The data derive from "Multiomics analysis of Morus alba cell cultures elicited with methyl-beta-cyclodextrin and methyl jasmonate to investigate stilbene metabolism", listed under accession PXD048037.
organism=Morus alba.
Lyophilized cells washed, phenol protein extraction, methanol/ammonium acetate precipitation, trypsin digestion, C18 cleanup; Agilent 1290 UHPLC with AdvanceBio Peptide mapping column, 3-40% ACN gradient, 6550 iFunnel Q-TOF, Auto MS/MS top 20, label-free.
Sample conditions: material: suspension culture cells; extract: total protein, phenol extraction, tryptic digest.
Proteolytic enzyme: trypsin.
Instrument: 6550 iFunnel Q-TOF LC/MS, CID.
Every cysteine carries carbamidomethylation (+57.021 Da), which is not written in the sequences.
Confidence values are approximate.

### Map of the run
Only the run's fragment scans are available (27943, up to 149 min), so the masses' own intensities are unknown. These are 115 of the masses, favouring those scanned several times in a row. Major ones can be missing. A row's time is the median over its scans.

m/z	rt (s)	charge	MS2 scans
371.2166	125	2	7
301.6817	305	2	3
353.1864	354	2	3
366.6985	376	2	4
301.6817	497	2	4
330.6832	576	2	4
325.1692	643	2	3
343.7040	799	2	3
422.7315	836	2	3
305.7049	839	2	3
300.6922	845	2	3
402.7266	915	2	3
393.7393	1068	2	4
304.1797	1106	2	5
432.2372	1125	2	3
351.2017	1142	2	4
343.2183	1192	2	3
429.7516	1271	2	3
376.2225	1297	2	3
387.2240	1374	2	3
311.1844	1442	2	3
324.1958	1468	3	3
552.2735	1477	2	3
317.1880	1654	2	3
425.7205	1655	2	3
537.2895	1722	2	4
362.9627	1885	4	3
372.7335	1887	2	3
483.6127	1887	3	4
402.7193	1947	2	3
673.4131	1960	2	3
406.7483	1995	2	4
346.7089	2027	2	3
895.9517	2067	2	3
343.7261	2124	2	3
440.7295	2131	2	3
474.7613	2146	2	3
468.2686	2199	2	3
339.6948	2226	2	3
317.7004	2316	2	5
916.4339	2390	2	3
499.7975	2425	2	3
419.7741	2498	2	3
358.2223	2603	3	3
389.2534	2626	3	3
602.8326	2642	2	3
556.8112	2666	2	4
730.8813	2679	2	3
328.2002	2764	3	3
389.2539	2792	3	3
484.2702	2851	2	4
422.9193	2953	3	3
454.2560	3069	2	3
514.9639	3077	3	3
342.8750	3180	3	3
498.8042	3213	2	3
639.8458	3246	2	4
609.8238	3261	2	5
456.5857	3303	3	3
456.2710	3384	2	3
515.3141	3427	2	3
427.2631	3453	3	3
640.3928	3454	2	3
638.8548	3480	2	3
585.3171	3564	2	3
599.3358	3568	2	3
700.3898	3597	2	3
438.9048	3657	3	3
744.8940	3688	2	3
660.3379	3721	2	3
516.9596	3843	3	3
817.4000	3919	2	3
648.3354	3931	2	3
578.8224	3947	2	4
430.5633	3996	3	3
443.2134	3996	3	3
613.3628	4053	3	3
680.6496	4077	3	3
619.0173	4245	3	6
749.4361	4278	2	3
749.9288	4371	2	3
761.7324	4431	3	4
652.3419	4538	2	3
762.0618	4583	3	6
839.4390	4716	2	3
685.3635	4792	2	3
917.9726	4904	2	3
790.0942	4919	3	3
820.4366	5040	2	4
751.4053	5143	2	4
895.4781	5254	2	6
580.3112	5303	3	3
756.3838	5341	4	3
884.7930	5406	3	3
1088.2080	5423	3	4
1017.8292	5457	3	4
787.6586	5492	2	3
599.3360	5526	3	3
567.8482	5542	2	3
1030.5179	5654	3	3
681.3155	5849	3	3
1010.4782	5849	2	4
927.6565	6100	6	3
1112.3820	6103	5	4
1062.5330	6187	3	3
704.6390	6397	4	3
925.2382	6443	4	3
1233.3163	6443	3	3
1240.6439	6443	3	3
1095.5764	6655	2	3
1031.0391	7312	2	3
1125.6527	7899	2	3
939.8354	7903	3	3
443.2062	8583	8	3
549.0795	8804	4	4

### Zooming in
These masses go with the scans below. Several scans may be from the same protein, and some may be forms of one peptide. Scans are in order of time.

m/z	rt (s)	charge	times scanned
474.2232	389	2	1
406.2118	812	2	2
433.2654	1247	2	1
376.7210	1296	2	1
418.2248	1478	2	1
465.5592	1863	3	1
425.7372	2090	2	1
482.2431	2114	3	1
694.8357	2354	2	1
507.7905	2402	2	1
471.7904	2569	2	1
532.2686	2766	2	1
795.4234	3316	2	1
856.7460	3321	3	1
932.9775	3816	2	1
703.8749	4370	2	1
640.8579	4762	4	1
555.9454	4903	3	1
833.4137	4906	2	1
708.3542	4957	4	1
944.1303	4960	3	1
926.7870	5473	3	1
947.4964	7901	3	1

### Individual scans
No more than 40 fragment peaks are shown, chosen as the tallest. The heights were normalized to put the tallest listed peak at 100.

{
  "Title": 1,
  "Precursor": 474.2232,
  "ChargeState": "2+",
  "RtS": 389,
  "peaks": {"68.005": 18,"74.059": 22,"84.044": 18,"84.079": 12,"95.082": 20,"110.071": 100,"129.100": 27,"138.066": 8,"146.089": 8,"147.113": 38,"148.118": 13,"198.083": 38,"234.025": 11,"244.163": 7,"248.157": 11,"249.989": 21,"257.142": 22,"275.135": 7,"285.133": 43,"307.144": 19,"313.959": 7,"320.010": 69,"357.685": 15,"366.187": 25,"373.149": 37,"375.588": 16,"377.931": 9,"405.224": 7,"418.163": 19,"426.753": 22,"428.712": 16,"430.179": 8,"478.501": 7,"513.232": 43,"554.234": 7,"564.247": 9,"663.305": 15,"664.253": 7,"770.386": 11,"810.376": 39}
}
Matches:
- HFVEQCK, 99%
Protein: Hsc70-interacting protein (L484_018995, W9QUF2, Morus notabilis)
Fragment assignments:
m/z 84.044: imm E-18
m/z 110.071: imm H
m/z 147.113: y1
m/z 257.142: a2
m/z 285.133: b2
m/z 307.144: y2
m/z 366.187: b3-18
m/z 564.247: y4
m/z 663.305: y5
m/z 810.376: y6

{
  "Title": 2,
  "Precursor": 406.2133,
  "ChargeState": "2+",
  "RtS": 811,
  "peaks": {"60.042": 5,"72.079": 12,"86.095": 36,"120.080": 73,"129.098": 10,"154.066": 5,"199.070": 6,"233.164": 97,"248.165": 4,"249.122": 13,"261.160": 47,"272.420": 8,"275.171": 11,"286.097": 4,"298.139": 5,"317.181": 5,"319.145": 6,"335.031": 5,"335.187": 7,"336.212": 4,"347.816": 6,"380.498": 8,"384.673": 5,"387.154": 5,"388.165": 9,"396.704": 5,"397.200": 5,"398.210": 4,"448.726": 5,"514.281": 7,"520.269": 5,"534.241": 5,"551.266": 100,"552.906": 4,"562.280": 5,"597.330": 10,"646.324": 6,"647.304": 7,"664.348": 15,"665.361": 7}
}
Matches:
- FISESTK, 95%
Protein: Thioredoxin-like protein Clot (L484_013059, W9QYW1, Morus notabilis)
Fragment assignments:
m/z 86.095: imm L/I
m/z 120.080: imm F
m/z 233.164: a2
m/z 261.160: b2
m/z 317.181: y3-18
m/z 335.187: y3
m/z 534.241: y5-17
m/z 551.266: y5
m/z 647.304: b6-18
m/z 664.348: y6

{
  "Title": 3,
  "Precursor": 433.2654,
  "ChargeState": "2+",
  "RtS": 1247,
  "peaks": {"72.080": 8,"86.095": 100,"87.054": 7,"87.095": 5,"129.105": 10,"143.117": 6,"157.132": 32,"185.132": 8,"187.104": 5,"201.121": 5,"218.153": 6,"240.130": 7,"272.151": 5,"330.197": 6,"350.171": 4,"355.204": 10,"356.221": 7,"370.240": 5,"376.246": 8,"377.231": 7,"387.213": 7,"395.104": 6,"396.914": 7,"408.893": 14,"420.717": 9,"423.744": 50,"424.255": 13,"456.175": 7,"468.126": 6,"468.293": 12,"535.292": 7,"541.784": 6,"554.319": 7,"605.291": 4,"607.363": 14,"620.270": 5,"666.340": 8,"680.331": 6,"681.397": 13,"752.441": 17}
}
Matches:
- LANVLHAK, 99%
Protein: Short-chain dehydrogenase TIC 32 (L484_024263, W9QPK6, Morus notabilis)
Fragment assignments:
m/z 72.080: imm V
m/z 86.095: imm L/I
m/z 87.054: imm N
m/z 157.132: a2
m/z 201.121: y2-17
m/z 218.153: y2
m/z 355.204: y3
m/z 424.255: precursor-18(2+)
m/z 468.293: y4
m/z 681.397: y6
m/z 752.441: y7

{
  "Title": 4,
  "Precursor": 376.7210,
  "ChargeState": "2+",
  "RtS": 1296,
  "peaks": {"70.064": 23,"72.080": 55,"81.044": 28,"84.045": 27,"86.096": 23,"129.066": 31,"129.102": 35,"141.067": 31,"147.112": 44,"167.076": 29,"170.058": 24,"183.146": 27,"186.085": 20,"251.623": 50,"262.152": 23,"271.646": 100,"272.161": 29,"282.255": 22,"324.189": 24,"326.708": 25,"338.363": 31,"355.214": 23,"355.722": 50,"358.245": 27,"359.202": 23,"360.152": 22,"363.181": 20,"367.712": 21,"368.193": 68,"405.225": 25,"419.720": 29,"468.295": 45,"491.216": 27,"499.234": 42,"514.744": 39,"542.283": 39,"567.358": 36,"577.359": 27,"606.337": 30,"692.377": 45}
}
Matches:
- ANVLHAK, 90%
Protein: Short-chain dehydrogenase TIC 32 (L484_024263, W9QPK6, Morus notabilis)
Fragment assignments:
m/z 72.080: imm V
m/z 86.096: imm L/I
m/z 129.102: y1-18
m/z 147.112: y1
m/z 186.085: b2
m/z 355.214: y3
m/z 468.295: y4
m/z 567.358: y5
m/z 606.337: b6

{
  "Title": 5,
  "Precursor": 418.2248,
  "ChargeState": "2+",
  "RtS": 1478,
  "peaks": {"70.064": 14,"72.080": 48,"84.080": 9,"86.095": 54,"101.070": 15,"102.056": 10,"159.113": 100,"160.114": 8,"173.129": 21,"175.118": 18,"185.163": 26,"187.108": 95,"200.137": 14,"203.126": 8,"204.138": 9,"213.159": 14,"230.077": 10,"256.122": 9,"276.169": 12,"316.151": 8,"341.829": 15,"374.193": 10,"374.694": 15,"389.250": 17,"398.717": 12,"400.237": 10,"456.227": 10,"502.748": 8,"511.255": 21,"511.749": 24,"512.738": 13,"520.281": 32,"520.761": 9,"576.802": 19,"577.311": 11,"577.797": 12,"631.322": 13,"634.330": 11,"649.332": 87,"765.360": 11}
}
Matches:
- SVEMITR, 90%
Protein: Peptidase M20 dimerisation domain-containing protein (L484_020178, W9QVS6, Morus notabilis)
Fragment assignments:
m/z 72.080: imm V
m/z 86.095: imm L/I
m/z 102.056: imm E
m/z 159.113: a2
m/z 175.118: y1
m/z 187.108: b2
m/z 276.169: y2
m/z 316.151: b3
m/z 389.250: y3
m/z 631.322: y5-18
m/z 649.332: y5

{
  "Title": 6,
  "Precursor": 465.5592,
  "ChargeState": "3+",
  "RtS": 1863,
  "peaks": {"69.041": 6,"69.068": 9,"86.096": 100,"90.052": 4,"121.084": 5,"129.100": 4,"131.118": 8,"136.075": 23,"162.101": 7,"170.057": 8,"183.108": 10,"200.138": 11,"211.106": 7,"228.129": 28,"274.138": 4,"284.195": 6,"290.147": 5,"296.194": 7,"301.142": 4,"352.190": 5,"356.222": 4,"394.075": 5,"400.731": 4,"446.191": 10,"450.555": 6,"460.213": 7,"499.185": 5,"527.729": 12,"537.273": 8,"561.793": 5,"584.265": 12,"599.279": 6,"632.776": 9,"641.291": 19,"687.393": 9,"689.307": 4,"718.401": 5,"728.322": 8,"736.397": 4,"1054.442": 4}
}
Matches:
- INIYYEEHEGK, 99%
Protein: AB hydrolase-1 domain-containing protein (L484_015940, W9QYP2, Morus notabilis)
Fragment assignments:
m/z 86.096: imm L/I
m/z 136.075: imm Y
m/z 200.138: a2
m/z 211.106: b2-17
m/z 446.191: y7(2+)
m/z 527.729: y8(2+)
m/z 584.265: y9(2+)
m/z 599.279: y5
m/z 632.776: y10-17(2+)
m/z 641.291: y10(2+)
m/z 728.322: y6
m/z 1054.442: y8

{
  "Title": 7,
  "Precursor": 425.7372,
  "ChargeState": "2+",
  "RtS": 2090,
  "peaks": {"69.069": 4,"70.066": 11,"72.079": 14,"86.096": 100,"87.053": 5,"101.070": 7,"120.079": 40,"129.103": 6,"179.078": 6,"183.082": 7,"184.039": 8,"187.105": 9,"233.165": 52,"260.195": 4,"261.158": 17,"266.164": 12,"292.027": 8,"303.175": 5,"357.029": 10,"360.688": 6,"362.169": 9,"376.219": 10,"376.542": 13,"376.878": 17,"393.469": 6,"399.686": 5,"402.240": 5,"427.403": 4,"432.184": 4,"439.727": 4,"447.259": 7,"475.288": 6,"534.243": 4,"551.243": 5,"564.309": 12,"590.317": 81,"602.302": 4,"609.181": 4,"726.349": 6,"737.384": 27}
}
Matches:
- IFDVTAGK, 95%
Protein: Putative steroid-binding protein 3 (L484_025483, W9RWV8, Morus notabilis)
Fragment assignments:
m/z 72.079: imm V
m/z 86.096: imm L/I
m/z 120.079: imm F
m/z 129.103: y1-18
m/z 233.165: a2
m/z 261.158: b2
m/z 362.169: int(FDV)
m/z 376.219: y4
m/z 475.288: y5
m/z 590.317: y6
m/z 737.384: y7

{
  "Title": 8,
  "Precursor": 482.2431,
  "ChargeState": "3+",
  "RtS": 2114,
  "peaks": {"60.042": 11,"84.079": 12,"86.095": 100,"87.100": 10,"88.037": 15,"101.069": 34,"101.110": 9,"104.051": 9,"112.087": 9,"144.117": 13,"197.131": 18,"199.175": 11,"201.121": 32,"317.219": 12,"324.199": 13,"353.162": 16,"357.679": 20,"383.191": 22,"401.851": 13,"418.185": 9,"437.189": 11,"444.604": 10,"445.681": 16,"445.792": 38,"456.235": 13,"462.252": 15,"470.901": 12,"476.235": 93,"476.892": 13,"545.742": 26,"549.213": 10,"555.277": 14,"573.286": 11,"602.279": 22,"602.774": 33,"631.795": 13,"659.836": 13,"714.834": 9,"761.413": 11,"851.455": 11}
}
Matches:
- QILSLHSGCNMGK, 90%
Protein: phosphoenolpyruvate carboxykinase (ATP) (L484_025529, W9RZL3, Morus notabilis)
Fragment assignments:
m/z 86.095: imm L/I
m/z 87.100: imm L/I+i
m/z 101.069: a1
m/z 104.051: imm M
m/z 445.681: y8(2+)
m/z 476.235: precursor-18(3+)
m/z 545.742: y10(2+)
m/z 602.279: y11(2+)

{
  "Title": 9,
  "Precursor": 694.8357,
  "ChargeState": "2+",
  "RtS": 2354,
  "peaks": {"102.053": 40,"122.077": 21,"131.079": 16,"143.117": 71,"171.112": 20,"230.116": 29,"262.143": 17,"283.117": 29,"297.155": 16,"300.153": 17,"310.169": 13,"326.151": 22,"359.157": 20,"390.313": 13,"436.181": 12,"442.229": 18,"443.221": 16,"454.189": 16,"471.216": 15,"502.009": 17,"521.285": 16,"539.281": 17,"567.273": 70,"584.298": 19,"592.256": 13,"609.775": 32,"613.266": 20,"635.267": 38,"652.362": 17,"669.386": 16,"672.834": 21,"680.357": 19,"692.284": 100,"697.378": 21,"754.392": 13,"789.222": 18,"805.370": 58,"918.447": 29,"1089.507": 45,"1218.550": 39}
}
Matches:
- GIEGNILGGSDNDK, 99%
Protein: C2H2-type domain-containing protein (L484_022506, W9QUS4, Morus notabilis)
Fragment assignments:
m/z 102.053: imm E
m/z 143.117: a2
m/z 171.112: b2
m/z 262.143: y2
m/z 300.153: b3
m/z 359.157: y3-17
m/z 443.221: a5
m/z 454.189: b5-17
m/z 471.216: b5
m/z 567.273: b6-17
m/z 584.298: b6
m/z 609.775: y12(2+)
m/z 635.267: y6
m/z 669.386: a7
m/z 680.357: b7-17
m/z 692.284: y7
m/z 697.378: b7
m/z 754.392: b8
m/z 805.370: y8
m/z 918.447: y9
m/z 1089.507: y11
m/z 1218.550: y12

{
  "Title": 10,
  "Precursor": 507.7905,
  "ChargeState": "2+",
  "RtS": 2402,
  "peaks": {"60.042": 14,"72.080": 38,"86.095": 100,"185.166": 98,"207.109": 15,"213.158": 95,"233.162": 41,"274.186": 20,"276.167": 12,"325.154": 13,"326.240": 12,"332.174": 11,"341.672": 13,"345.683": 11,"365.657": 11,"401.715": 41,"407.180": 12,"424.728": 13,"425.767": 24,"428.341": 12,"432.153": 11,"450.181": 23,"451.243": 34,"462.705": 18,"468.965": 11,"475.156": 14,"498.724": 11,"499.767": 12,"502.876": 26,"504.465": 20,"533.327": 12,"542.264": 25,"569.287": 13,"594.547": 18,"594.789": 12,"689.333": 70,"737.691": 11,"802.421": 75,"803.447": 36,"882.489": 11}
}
Matches:
- LVLFEHTR, 99%
Protein: Mitochondrial import receptor subunit TOM20 (L484_001647, W9SL37, Morus notabilis)
Fragment assignments:
m/z 72.080: imm V
m/z 86.095: imm L/I
m/z 185.166: a2
m/z 213.158: b2
m/z 276.167: y2
m/z 326.240: b3
m/z 401.715: y6(2+)
m/z 451.243: y7(2+)
m/z 542.264: y4
m/z 689.333: y5
m/z 802.421: y6

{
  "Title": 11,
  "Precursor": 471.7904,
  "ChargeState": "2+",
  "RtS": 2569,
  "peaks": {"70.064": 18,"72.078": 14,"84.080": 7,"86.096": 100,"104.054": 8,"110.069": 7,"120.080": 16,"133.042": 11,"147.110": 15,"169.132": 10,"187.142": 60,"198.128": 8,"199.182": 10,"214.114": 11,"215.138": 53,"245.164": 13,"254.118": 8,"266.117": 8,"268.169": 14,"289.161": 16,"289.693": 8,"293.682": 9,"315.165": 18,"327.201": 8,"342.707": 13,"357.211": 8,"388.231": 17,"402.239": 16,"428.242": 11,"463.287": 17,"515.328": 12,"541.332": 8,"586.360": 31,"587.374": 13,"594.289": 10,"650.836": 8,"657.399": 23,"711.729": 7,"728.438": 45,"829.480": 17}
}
Matches:
- ITAAALVNR(+14.02), 65%
Protein: DUF3700 domain-containing protein (L484_007352, W9QVD1, Morus notabilis), if the peptide is right
Fragment assignments:
m/z 72.078: imm V
m/z 86.096: imm L/I
m/z 187.142: a2
m/z 215.138: b2
m/z 268.169: b3-18
m/z 293.682: y5(2+)
m/z 315.165: int(TAAA)
m/z 327.201: int(LVN)
m/z 357.211: b4
m/z 402.239: y3
m/z 428.242: b5
m/z 515.328: y4
m/z 541.332: b6
m/z 586.360: y5
m/z 657.399: y6
m/z 728.438: y7
m/z 829.480: y8

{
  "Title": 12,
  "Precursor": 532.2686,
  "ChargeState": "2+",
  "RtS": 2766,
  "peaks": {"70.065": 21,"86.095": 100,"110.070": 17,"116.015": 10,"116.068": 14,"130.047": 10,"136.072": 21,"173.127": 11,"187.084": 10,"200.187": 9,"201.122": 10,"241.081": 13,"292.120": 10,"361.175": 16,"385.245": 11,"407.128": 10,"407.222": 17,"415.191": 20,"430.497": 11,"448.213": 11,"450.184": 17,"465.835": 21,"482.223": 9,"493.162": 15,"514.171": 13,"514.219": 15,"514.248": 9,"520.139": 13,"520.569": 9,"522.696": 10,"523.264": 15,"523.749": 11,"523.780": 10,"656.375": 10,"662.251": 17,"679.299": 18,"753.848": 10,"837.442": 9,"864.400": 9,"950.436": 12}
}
Matches:
- LSLAQTMYH, 90%
Protein: phosphoenolpyruvate carboxykinase (ATP) (L484_025529, W9RZL3, Morus notabilis)
Fragment assignments:
m/z 86.095: imm L/I
m/z 110.070: imm H
m/z 173.127: a2
m/z 201.122: b2
m/z 385.245: b4
m/z 450.184: y3
m/z 523.264: precursor-18(2+)
m/z 523.749: precursor-17(2+)
m/z 662.251: y5-17
m/z 679.299: y5
m/z 950.436: y8

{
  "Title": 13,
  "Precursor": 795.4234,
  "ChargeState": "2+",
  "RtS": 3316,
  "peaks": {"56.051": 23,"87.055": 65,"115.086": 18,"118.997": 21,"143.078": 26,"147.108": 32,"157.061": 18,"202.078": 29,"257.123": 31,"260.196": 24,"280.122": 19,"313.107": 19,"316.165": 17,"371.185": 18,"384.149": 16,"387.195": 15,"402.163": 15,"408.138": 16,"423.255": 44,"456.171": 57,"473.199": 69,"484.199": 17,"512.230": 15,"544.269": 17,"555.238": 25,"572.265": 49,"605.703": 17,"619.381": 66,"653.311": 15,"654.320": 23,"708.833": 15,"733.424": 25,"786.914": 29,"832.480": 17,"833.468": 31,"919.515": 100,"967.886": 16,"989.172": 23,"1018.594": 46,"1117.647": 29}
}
Matches:
- AANSEVVSVNPVYLK, 90%
Protein: Peptidase M20 dimerisation domain-containing protein (L484_020178, W9QVS6, Morus notabilis)
Fragment assignments:
m/z 87.055: imm N
m/z 115.086: a2
m/z 257.123: b3
m/z 260.196: y2
m/z 402.163: int(ANSE)
m/z 423.255: y3
m/z 456.171: b5-17
m/z 473.199: b5
m/z 544.269: a6
m/z 555.238: b6-17
m/z 572.265: b6
m/z 619.381: y5
m/z 654.320: b7-17
m/z 733.424: y6
m/z 786.914: precursor-17(2+)
m/z 832.480: y7
m/z 919.515: y8
m/z 1018.594: y9
m/z 1117.647: y10

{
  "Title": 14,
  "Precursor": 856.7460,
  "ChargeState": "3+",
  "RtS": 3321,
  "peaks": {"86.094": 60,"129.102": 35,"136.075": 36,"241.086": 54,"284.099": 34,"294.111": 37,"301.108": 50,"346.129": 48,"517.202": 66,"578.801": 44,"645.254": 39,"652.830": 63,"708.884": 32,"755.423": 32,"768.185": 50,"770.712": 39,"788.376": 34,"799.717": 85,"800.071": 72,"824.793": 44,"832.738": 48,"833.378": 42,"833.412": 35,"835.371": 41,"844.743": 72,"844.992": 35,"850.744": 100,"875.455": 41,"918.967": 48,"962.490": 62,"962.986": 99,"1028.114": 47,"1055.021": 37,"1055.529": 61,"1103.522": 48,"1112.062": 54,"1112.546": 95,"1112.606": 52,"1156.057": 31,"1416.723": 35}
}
Matches:
- GNSSGGGQSSLGYLFGSGEAPKPATNK, 90%
Protein: Protein SPIRAL1-like 1 (L484_026438, W9QNX4, Morus notabilis)
Fragment assignments:
m/z 86.094: imm L/I
m/z 129.102: y1-18
m/z 136.075: imm Y
m/z 346.129: b4
m/z 517.202: b7
m/z 578.801: y12(2+)
m/z 645.254: b8
m/z 708.884: y14(2+)
m/z 755.423: y7
m/z 770.712: y24(3+)
m/z 799.717: y25(3+)
m/z 850.744: precursor-18(3+)
m/z 875.455: y17(2+)
m/z 918.967: y18(2+)
m/z 962.490: y19(2+)
m/z 962.986: y19(2+)+i
m/z 1055.021: y21(2+)
m/z 1055.529: y21(2+)+i
m/z 1103.522: y23-17(2+)
m/z 1112.062: y23(2+)
m/z 1416.723: y14

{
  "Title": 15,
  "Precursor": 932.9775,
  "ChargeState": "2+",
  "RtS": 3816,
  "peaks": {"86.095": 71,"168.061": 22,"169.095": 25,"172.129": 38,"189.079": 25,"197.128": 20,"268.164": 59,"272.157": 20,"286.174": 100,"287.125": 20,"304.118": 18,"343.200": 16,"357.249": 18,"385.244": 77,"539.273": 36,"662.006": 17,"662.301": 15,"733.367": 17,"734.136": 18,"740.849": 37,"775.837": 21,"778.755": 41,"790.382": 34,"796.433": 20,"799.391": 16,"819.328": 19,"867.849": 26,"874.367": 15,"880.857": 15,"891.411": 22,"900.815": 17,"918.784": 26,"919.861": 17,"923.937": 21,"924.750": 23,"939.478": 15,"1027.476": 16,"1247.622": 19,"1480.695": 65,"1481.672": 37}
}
Matches:
- ITAVPATDEEIWGATYK, 90%
Protein: DUF3700 domain-containing protein (L484_007352, W9QVD1, Morus notabilis)
Fragment assignments:
m/z 86.095: imm L/I
m/z 169.095: int(PA)
m/z 197.128: b2-18
m/z 268.164: b3-18
m/z 286.174: b3
m/z 357.249: a4
m/z 385.244: b4
m/z 539.273: y5
m/z 740.849: y13(2+)
m/z 790.382: y14(2+)
m/z 1027.476: b10
m/z 1480.695: y13

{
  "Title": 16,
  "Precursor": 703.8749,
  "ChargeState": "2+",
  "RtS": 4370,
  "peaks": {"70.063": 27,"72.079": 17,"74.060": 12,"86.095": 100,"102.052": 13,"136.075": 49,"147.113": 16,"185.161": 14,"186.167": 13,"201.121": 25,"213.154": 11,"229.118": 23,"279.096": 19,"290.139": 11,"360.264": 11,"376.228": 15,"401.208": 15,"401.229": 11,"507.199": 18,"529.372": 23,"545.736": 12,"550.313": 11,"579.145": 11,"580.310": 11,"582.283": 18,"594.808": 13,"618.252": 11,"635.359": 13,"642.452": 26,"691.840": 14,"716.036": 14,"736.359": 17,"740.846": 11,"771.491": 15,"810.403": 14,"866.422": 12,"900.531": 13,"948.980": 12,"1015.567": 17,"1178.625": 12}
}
Matches:
- LDYDEEIGLVLK, 99%
Protein: a variant or close relative of Hsc70-interacting protein (L484_018995, W9QUF2, Morus notabilis)
Fragment assignments:
m/z 72.079: imm V
m/z 86.095: imm L/I
m/z 136.075: imm Y
m/z 147.113: y1
m/z 201.121: a2
m/z 229.118: b2
m/z 279.096: int(DY)
m/z 507.199: b4
m/z 529.372: y5
m/z 618.252: b5-18
m/z 642.452: y6
m/z 771.491: y7
m/z 900.531: y8
m/z 1015.567: y9
m/z 1178.625: y10

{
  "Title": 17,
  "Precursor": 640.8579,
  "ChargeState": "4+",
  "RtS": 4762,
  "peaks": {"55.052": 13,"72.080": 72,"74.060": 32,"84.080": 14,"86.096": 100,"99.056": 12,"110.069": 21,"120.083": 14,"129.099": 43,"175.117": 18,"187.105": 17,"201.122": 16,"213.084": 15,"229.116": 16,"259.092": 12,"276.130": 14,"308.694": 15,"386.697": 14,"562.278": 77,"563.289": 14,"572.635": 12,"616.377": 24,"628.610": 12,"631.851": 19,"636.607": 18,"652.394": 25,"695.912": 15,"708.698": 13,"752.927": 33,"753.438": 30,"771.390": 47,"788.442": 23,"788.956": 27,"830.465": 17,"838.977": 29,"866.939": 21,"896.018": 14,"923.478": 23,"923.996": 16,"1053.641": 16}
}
Matches:
- LKEEGVDITANSLHPGAIVTNLLR, 90%
Protein: Short-chain dehydrogenase TIC 32 (L484_024263, W9QPK6, Morus notabilis)
Fragment assignments:
m/z 72.080: imm V
m/z 74.060: imm T
m/z 84.080: imm K-17
m/z 86.096: imm L/I
m/z 110.069: imm H
m/z 175.117: y1
m/z 201.122: int(SL)
m/z 229.116: int(DI)
m/z 259.092: int(EE)
m/z 308.694: y5(2+)
m/z 616.377: y5
m/z 636.607: precursor-17(4+)
m/z 652.394: y12(2+)
m/z 695.912: y13(2+)
m/z 752.927: y14(2+)
m/z 771.390: b7
m/z 788.442: y15(2+)
m/z 830.465: y16-17(2+)
m/z 838.977: y16(2+)
m/z 866.939: b17(2+)
m/z 923.478: b18(2+)
m/z 1053.641: y10

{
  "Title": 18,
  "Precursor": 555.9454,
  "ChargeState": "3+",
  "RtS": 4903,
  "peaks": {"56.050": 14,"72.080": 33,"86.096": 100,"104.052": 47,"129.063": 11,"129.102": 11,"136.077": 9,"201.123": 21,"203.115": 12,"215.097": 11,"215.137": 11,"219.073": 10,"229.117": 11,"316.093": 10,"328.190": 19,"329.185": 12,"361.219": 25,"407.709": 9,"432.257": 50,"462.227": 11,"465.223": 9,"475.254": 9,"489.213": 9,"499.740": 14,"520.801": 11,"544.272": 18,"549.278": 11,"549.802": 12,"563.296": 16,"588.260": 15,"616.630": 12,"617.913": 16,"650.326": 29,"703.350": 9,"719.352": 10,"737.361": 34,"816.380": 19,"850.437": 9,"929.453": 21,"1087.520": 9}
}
Matches:
- IDVMELDLSSMASVR, 99%
Protein: Short-chain dehydrogenase TIC 32 (L484_024263, W9QPK6, Morus notabilis)
Fragment assignments:
m/z 72.080: imm V
m/z 86.096: imm L/I
m/z 104.052: imm M
m/z 201.123: a2
m/z 229.117: b2
m/z 328.190: b3
m/z 361.219: y3
m/z 432.257: y4
m/z 563.296: y5
m/z 588.260: b5
m/z 650.326: y6
m/z 719.352: y13(2+)
m/z 737.361: y7
m/z 816.380: b7
m/z 850.437: y8
m/z 929.453: b8

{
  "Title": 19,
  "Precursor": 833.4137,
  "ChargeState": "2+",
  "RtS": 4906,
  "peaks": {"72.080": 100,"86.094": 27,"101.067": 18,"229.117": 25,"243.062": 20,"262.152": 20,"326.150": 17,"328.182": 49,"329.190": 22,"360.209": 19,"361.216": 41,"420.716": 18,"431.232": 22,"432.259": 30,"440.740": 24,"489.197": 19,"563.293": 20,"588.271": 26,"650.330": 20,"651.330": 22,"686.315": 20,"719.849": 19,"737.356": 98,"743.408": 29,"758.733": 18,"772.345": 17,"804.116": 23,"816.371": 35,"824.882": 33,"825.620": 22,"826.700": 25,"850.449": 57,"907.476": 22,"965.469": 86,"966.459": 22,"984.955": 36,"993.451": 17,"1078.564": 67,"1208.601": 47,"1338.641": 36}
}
The same neutral mass as scan 18, at another charge and at about the same time. Shared peaks include scan 18's b5, b7, y3, y4, y5, y6, y7 and y8.
Matches:
- IDVMELDLSSMASVR, 99%
Protein: Short-chain dehydrogenase TIC 32 (L484_024263, W9QPK6, Morus notabilis)
Fragment assignments:
m/z 72.080: imm V
m/z 86.094: imm L/I
m/z 229.117: b2
m/z 328.182: b3
m/z 361.216: y3
m/z 432.259: y4
m/z 489.197: int(MELD)
m/z 563.293: y5
m/z 588.271: b5
m/z 650.330: y6
m/z 737.356: y7
m/z 816.371: b7
m/z 850.449: y8
m/z 965.469: y9
m/z 1078.564: y10
m/z 1338.641: y12

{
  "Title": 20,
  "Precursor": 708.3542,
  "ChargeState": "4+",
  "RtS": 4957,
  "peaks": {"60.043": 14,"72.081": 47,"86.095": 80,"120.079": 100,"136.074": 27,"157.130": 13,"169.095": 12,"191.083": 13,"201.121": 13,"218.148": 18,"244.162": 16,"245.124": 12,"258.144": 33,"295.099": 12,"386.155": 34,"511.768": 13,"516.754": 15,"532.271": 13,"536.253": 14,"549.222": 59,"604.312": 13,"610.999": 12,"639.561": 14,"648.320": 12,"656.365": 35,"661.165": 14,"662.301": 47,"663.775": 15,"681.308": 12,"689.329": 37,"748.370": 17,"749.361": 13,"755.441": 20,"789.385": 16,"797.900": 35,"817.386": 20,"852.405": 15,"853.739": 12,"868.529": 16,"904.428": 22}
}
Matches:
- SGLYGQIFRPDNFVFGQSGAGNNWAK, 90%
Protein: Tubulin beta chain (L484_023628, W9RGU1, Morus notabilis)
Fragment assignments:
m/z 60.043: a1
m/z 72.081: imm V
m/z 86.095: imm L/I
m/z 120.079: imm F
m/z 136.074: imm Y
m/z 201.121: y2-17
m/z 218.148: y2
m/z 258.144: b3
m/z 511.768: b9(2+)
m/z 516.754: y10(2+)
m/z 536.253: y11-18(2+)
m/z 689.329: y6
m/z 748.370: b13(2+)
m/z 789.385: b14-17(2+)
m/z 797.900: b14(2+)
m/z 817.386: y8
m/z 904.428: y9

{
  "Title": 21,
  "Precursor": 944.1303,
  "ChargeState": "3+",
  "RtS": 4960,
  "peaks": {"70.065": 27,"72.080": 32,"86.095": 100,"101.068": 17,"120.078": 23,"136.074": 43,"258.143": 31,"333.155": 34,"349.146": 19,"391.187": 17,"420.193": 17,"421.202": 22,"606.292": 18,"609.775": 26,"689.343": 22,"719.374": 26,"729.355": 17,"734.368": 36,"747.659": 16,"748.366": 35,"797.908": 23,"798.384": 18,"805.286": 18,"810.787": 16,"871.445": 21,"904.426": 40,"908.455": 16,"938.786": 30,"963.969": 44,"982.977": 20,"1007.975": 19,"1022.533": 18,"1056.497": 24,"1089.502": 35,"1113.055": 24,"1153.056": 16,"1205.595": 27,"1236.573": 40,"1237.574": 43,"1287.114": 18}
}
Same neutral mass as scan 20, at another charge and at about the same time. Recurring here: scan 20's b3, b13(2+), b14(2+), y6 and y9.
Matches:
- SGLYGQIFRPDNFVFGQSGAGNNWAK, 90%
Protein: Tubulin beta chain (L484_023628, W9RGU1, Morus notabilis)
Fragment assignments:
m/z 70.065: imm P
m/z 72.080: imm V
m/z 86.095: imm L/I
m/z 120.078: imm F
m/z 136.074: imm Y
m/z 258.143: b3
m/z 333.155: int(FGQ)
m/z 421.202: b4
m/z 606.292: b6
m/z 609.775: y12-18(2+)
m/z 689.343: y6
m/z 719.374: b7
m/z 748.366: b13(2+)
m/z 797.908: b14(2+)
m/z 871.445: b15(2+)
m/z 904.426: y9
m/z 963.969: b17(2+)
m/z 982.977: y18(2+)
m/z 1022.533: b9
m/z 1056.497: y19(2+)
m/z 1089.502: y11
m/z 1113.055: y20(2+)
m/z 1205.595: y22(2+)
m/z 1236.573: y12
m/z 1237.574: y12+i
m/z 1287.114: y23(2+)

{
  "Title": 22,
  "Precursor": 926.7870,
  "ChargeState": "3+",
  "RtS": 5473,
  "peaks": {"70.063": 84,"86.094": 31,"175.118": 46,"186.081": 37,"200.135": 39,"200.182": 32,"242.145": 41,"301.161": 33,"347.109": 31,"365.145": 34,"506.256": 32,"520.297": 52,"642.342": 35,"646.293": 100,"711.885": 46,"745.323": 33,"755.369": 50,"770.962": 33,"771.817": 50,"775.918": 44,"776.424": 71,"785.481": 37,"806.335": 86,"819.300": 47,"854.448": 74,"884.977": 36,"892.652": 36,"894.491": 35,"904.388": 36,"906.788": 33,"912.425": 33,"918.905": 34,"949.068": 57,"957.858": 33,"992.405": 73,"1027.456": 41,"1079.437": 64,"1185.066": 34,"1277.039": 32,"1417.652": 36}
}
Matches:
- ANLILFLADKDPSTSLSWCPDCVR, 90%
Protein: Thioredoxin-like protein Clot (L484_013059, W9QYW1, Morus notabilis)
Fragment assignments:
m/z 70.063: imm P
m/z 86.094: imm L/I
m/z 175.118: y1
m/z 646.293: y5
m/z 785.481: b7
m/z 806.335: y6
m/z 884.977: b17-18(2+)
m/z 992.405: y7
m/z 1079.437: y8

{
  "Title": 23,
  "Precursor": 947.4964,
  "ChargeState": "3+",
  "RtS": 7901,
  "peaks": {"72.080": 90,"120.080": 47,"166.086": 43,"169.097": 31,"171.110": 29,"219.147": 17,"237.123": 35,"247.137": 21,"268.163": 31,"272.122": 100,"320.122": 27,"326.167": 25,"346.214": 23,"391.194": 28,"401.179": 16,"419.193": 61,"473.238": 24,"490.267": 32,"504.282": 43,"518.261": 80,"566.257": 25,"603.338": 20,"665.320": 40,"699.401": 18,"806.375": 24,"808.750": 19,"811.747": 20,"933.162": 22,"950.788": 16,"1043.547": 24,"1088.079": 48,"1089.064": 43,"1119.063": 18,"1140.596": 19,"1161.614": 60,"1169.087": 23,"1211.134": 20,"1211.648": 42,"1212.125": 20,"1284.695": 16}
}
Matches: unknown

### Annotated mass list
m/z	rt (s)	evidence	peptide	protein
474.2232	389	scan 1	HFVEQCK	Hsc70-interacting protein (W9QUF2)
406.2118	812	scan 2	FISESTK	Thioredoxin-like protein Clot (W9QYW1)
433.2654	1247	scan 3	LANVLHAK	Short-chain dehydrogenase TIC 32 (W9QPK6)
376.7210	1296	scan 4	ANVLHAK	Short-chain dehydrogenase TIC 32 (W9QPK6)
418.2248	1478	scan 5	SVEMITR	Peptidase M20 dimerisation domain-containing protein (W9QVS6)
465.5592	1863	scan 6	INIYYEEHEGK	AB hydrolase-1 domain-containing protein (W9QYP2)
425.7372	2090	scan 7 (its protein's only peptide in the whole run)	IFDVTAGK	Putative steroid-binding protein 3 (W9RWV8) (rests on one peptide)
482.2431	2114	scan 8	QILSLHSGCNMGK	phosphoenolpyruvate carboxykinase (ATP) (W9RZL3)
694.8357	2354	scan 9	GIEGNILGGSDNDK	C2H2-type domain-containing protein (W9QUS4)
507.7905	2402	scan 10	LVLFEHTR	Mitochondrial import receptor subunit TOM20 (W9SL37)
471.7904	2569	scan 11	ITAAALVNR(+14.02) (uncertain)	DUF3700 domain-containing protein (W9QVD1), if the peptide is right
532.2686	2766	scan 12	LSLAQTMYH	phosphoenolpyruvate carboxykinase (ATP) (W9RZL3)
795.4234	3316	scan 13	AANSEVVSVNPVYLK	Peptidase M20 dimerisation domain-containing protein (W9QVS6)
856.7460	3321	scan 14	GNSSGGGQSSLGYLFGSGEAPKPATNK	Protein SPIRAL1-like 1 (W9QNX4)
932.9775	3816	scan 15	ITAVPATDEEIWGATYK	DUF3700 domain-containing protein (W9QVD1)
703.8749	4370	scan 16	LDYDEEIGLVLK	a variant or close relative of Hsc70-interacting protein (W9QUF2)
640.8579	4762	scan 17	LKEEGVDITANSLHPGAIVTNLLR	Short-chain dehydrogenase TIC 32 (W9QPK6)
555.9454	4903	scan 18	IDVMELDLSSMASVR	Short-chain dehydrogenase TIC 32 (W9QPK6)
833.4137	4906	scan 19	IDVMELDLSSMASVR	Short-chain dehydrogenase TIC 32 (W9QPK6)
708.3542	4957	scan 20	SGLYGQIFRPDNFVFGQSGAGNNWAK	Tubulin beta chain (W9RGU1)
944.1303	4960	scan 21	SGLYGQIFRPDNFVFGQSGAGNNWAK	Tubulin beta chain (W9RGU1)
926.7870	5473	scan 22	ANLILFLADKDPSTSLSWCPDCVR	Thioredoxin-like protein Clot (W9QYW1)
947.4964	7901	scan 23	unknown	-

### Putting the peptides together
- Scans 1 and 16: 2 peptides of Hsc70-interacting protein (L484_018995, W9QUF2, Morus notabilis) or of its close relatives.
- Scans 2 and 22: 2 peptides of Thioredoxin-like protein Clot (L484_013059, W9QYW1, Morus notabilis). These scans cover residues 20-26 and 29-52 of its 132 residues.
- Scans 3, 4, 17, 18 and 19: 4 peptides of Short-chain dehydrogenase TIC 32 (L484_024263, W9QPK6, Morus notabilis). These scans cover residues 82-96, 200-207 and 213-236 of its 320 residues.
- Scans 5 and 13: 2 peptides of Peptidase M20 dimerisation domain-containing protein (L484_020178, W9QVS6, Morus notabilis). These scans cover residues 257-263 and 277-291 of its 425 residues.
- Scans 8 and 12: 2 peptides of phosphoenolpyruvate carboxykinase (ATP) (L484_025529, W9RZL3, Morus notabilis). These scans cover residues 344-356 and 491-499 of its 667 residues.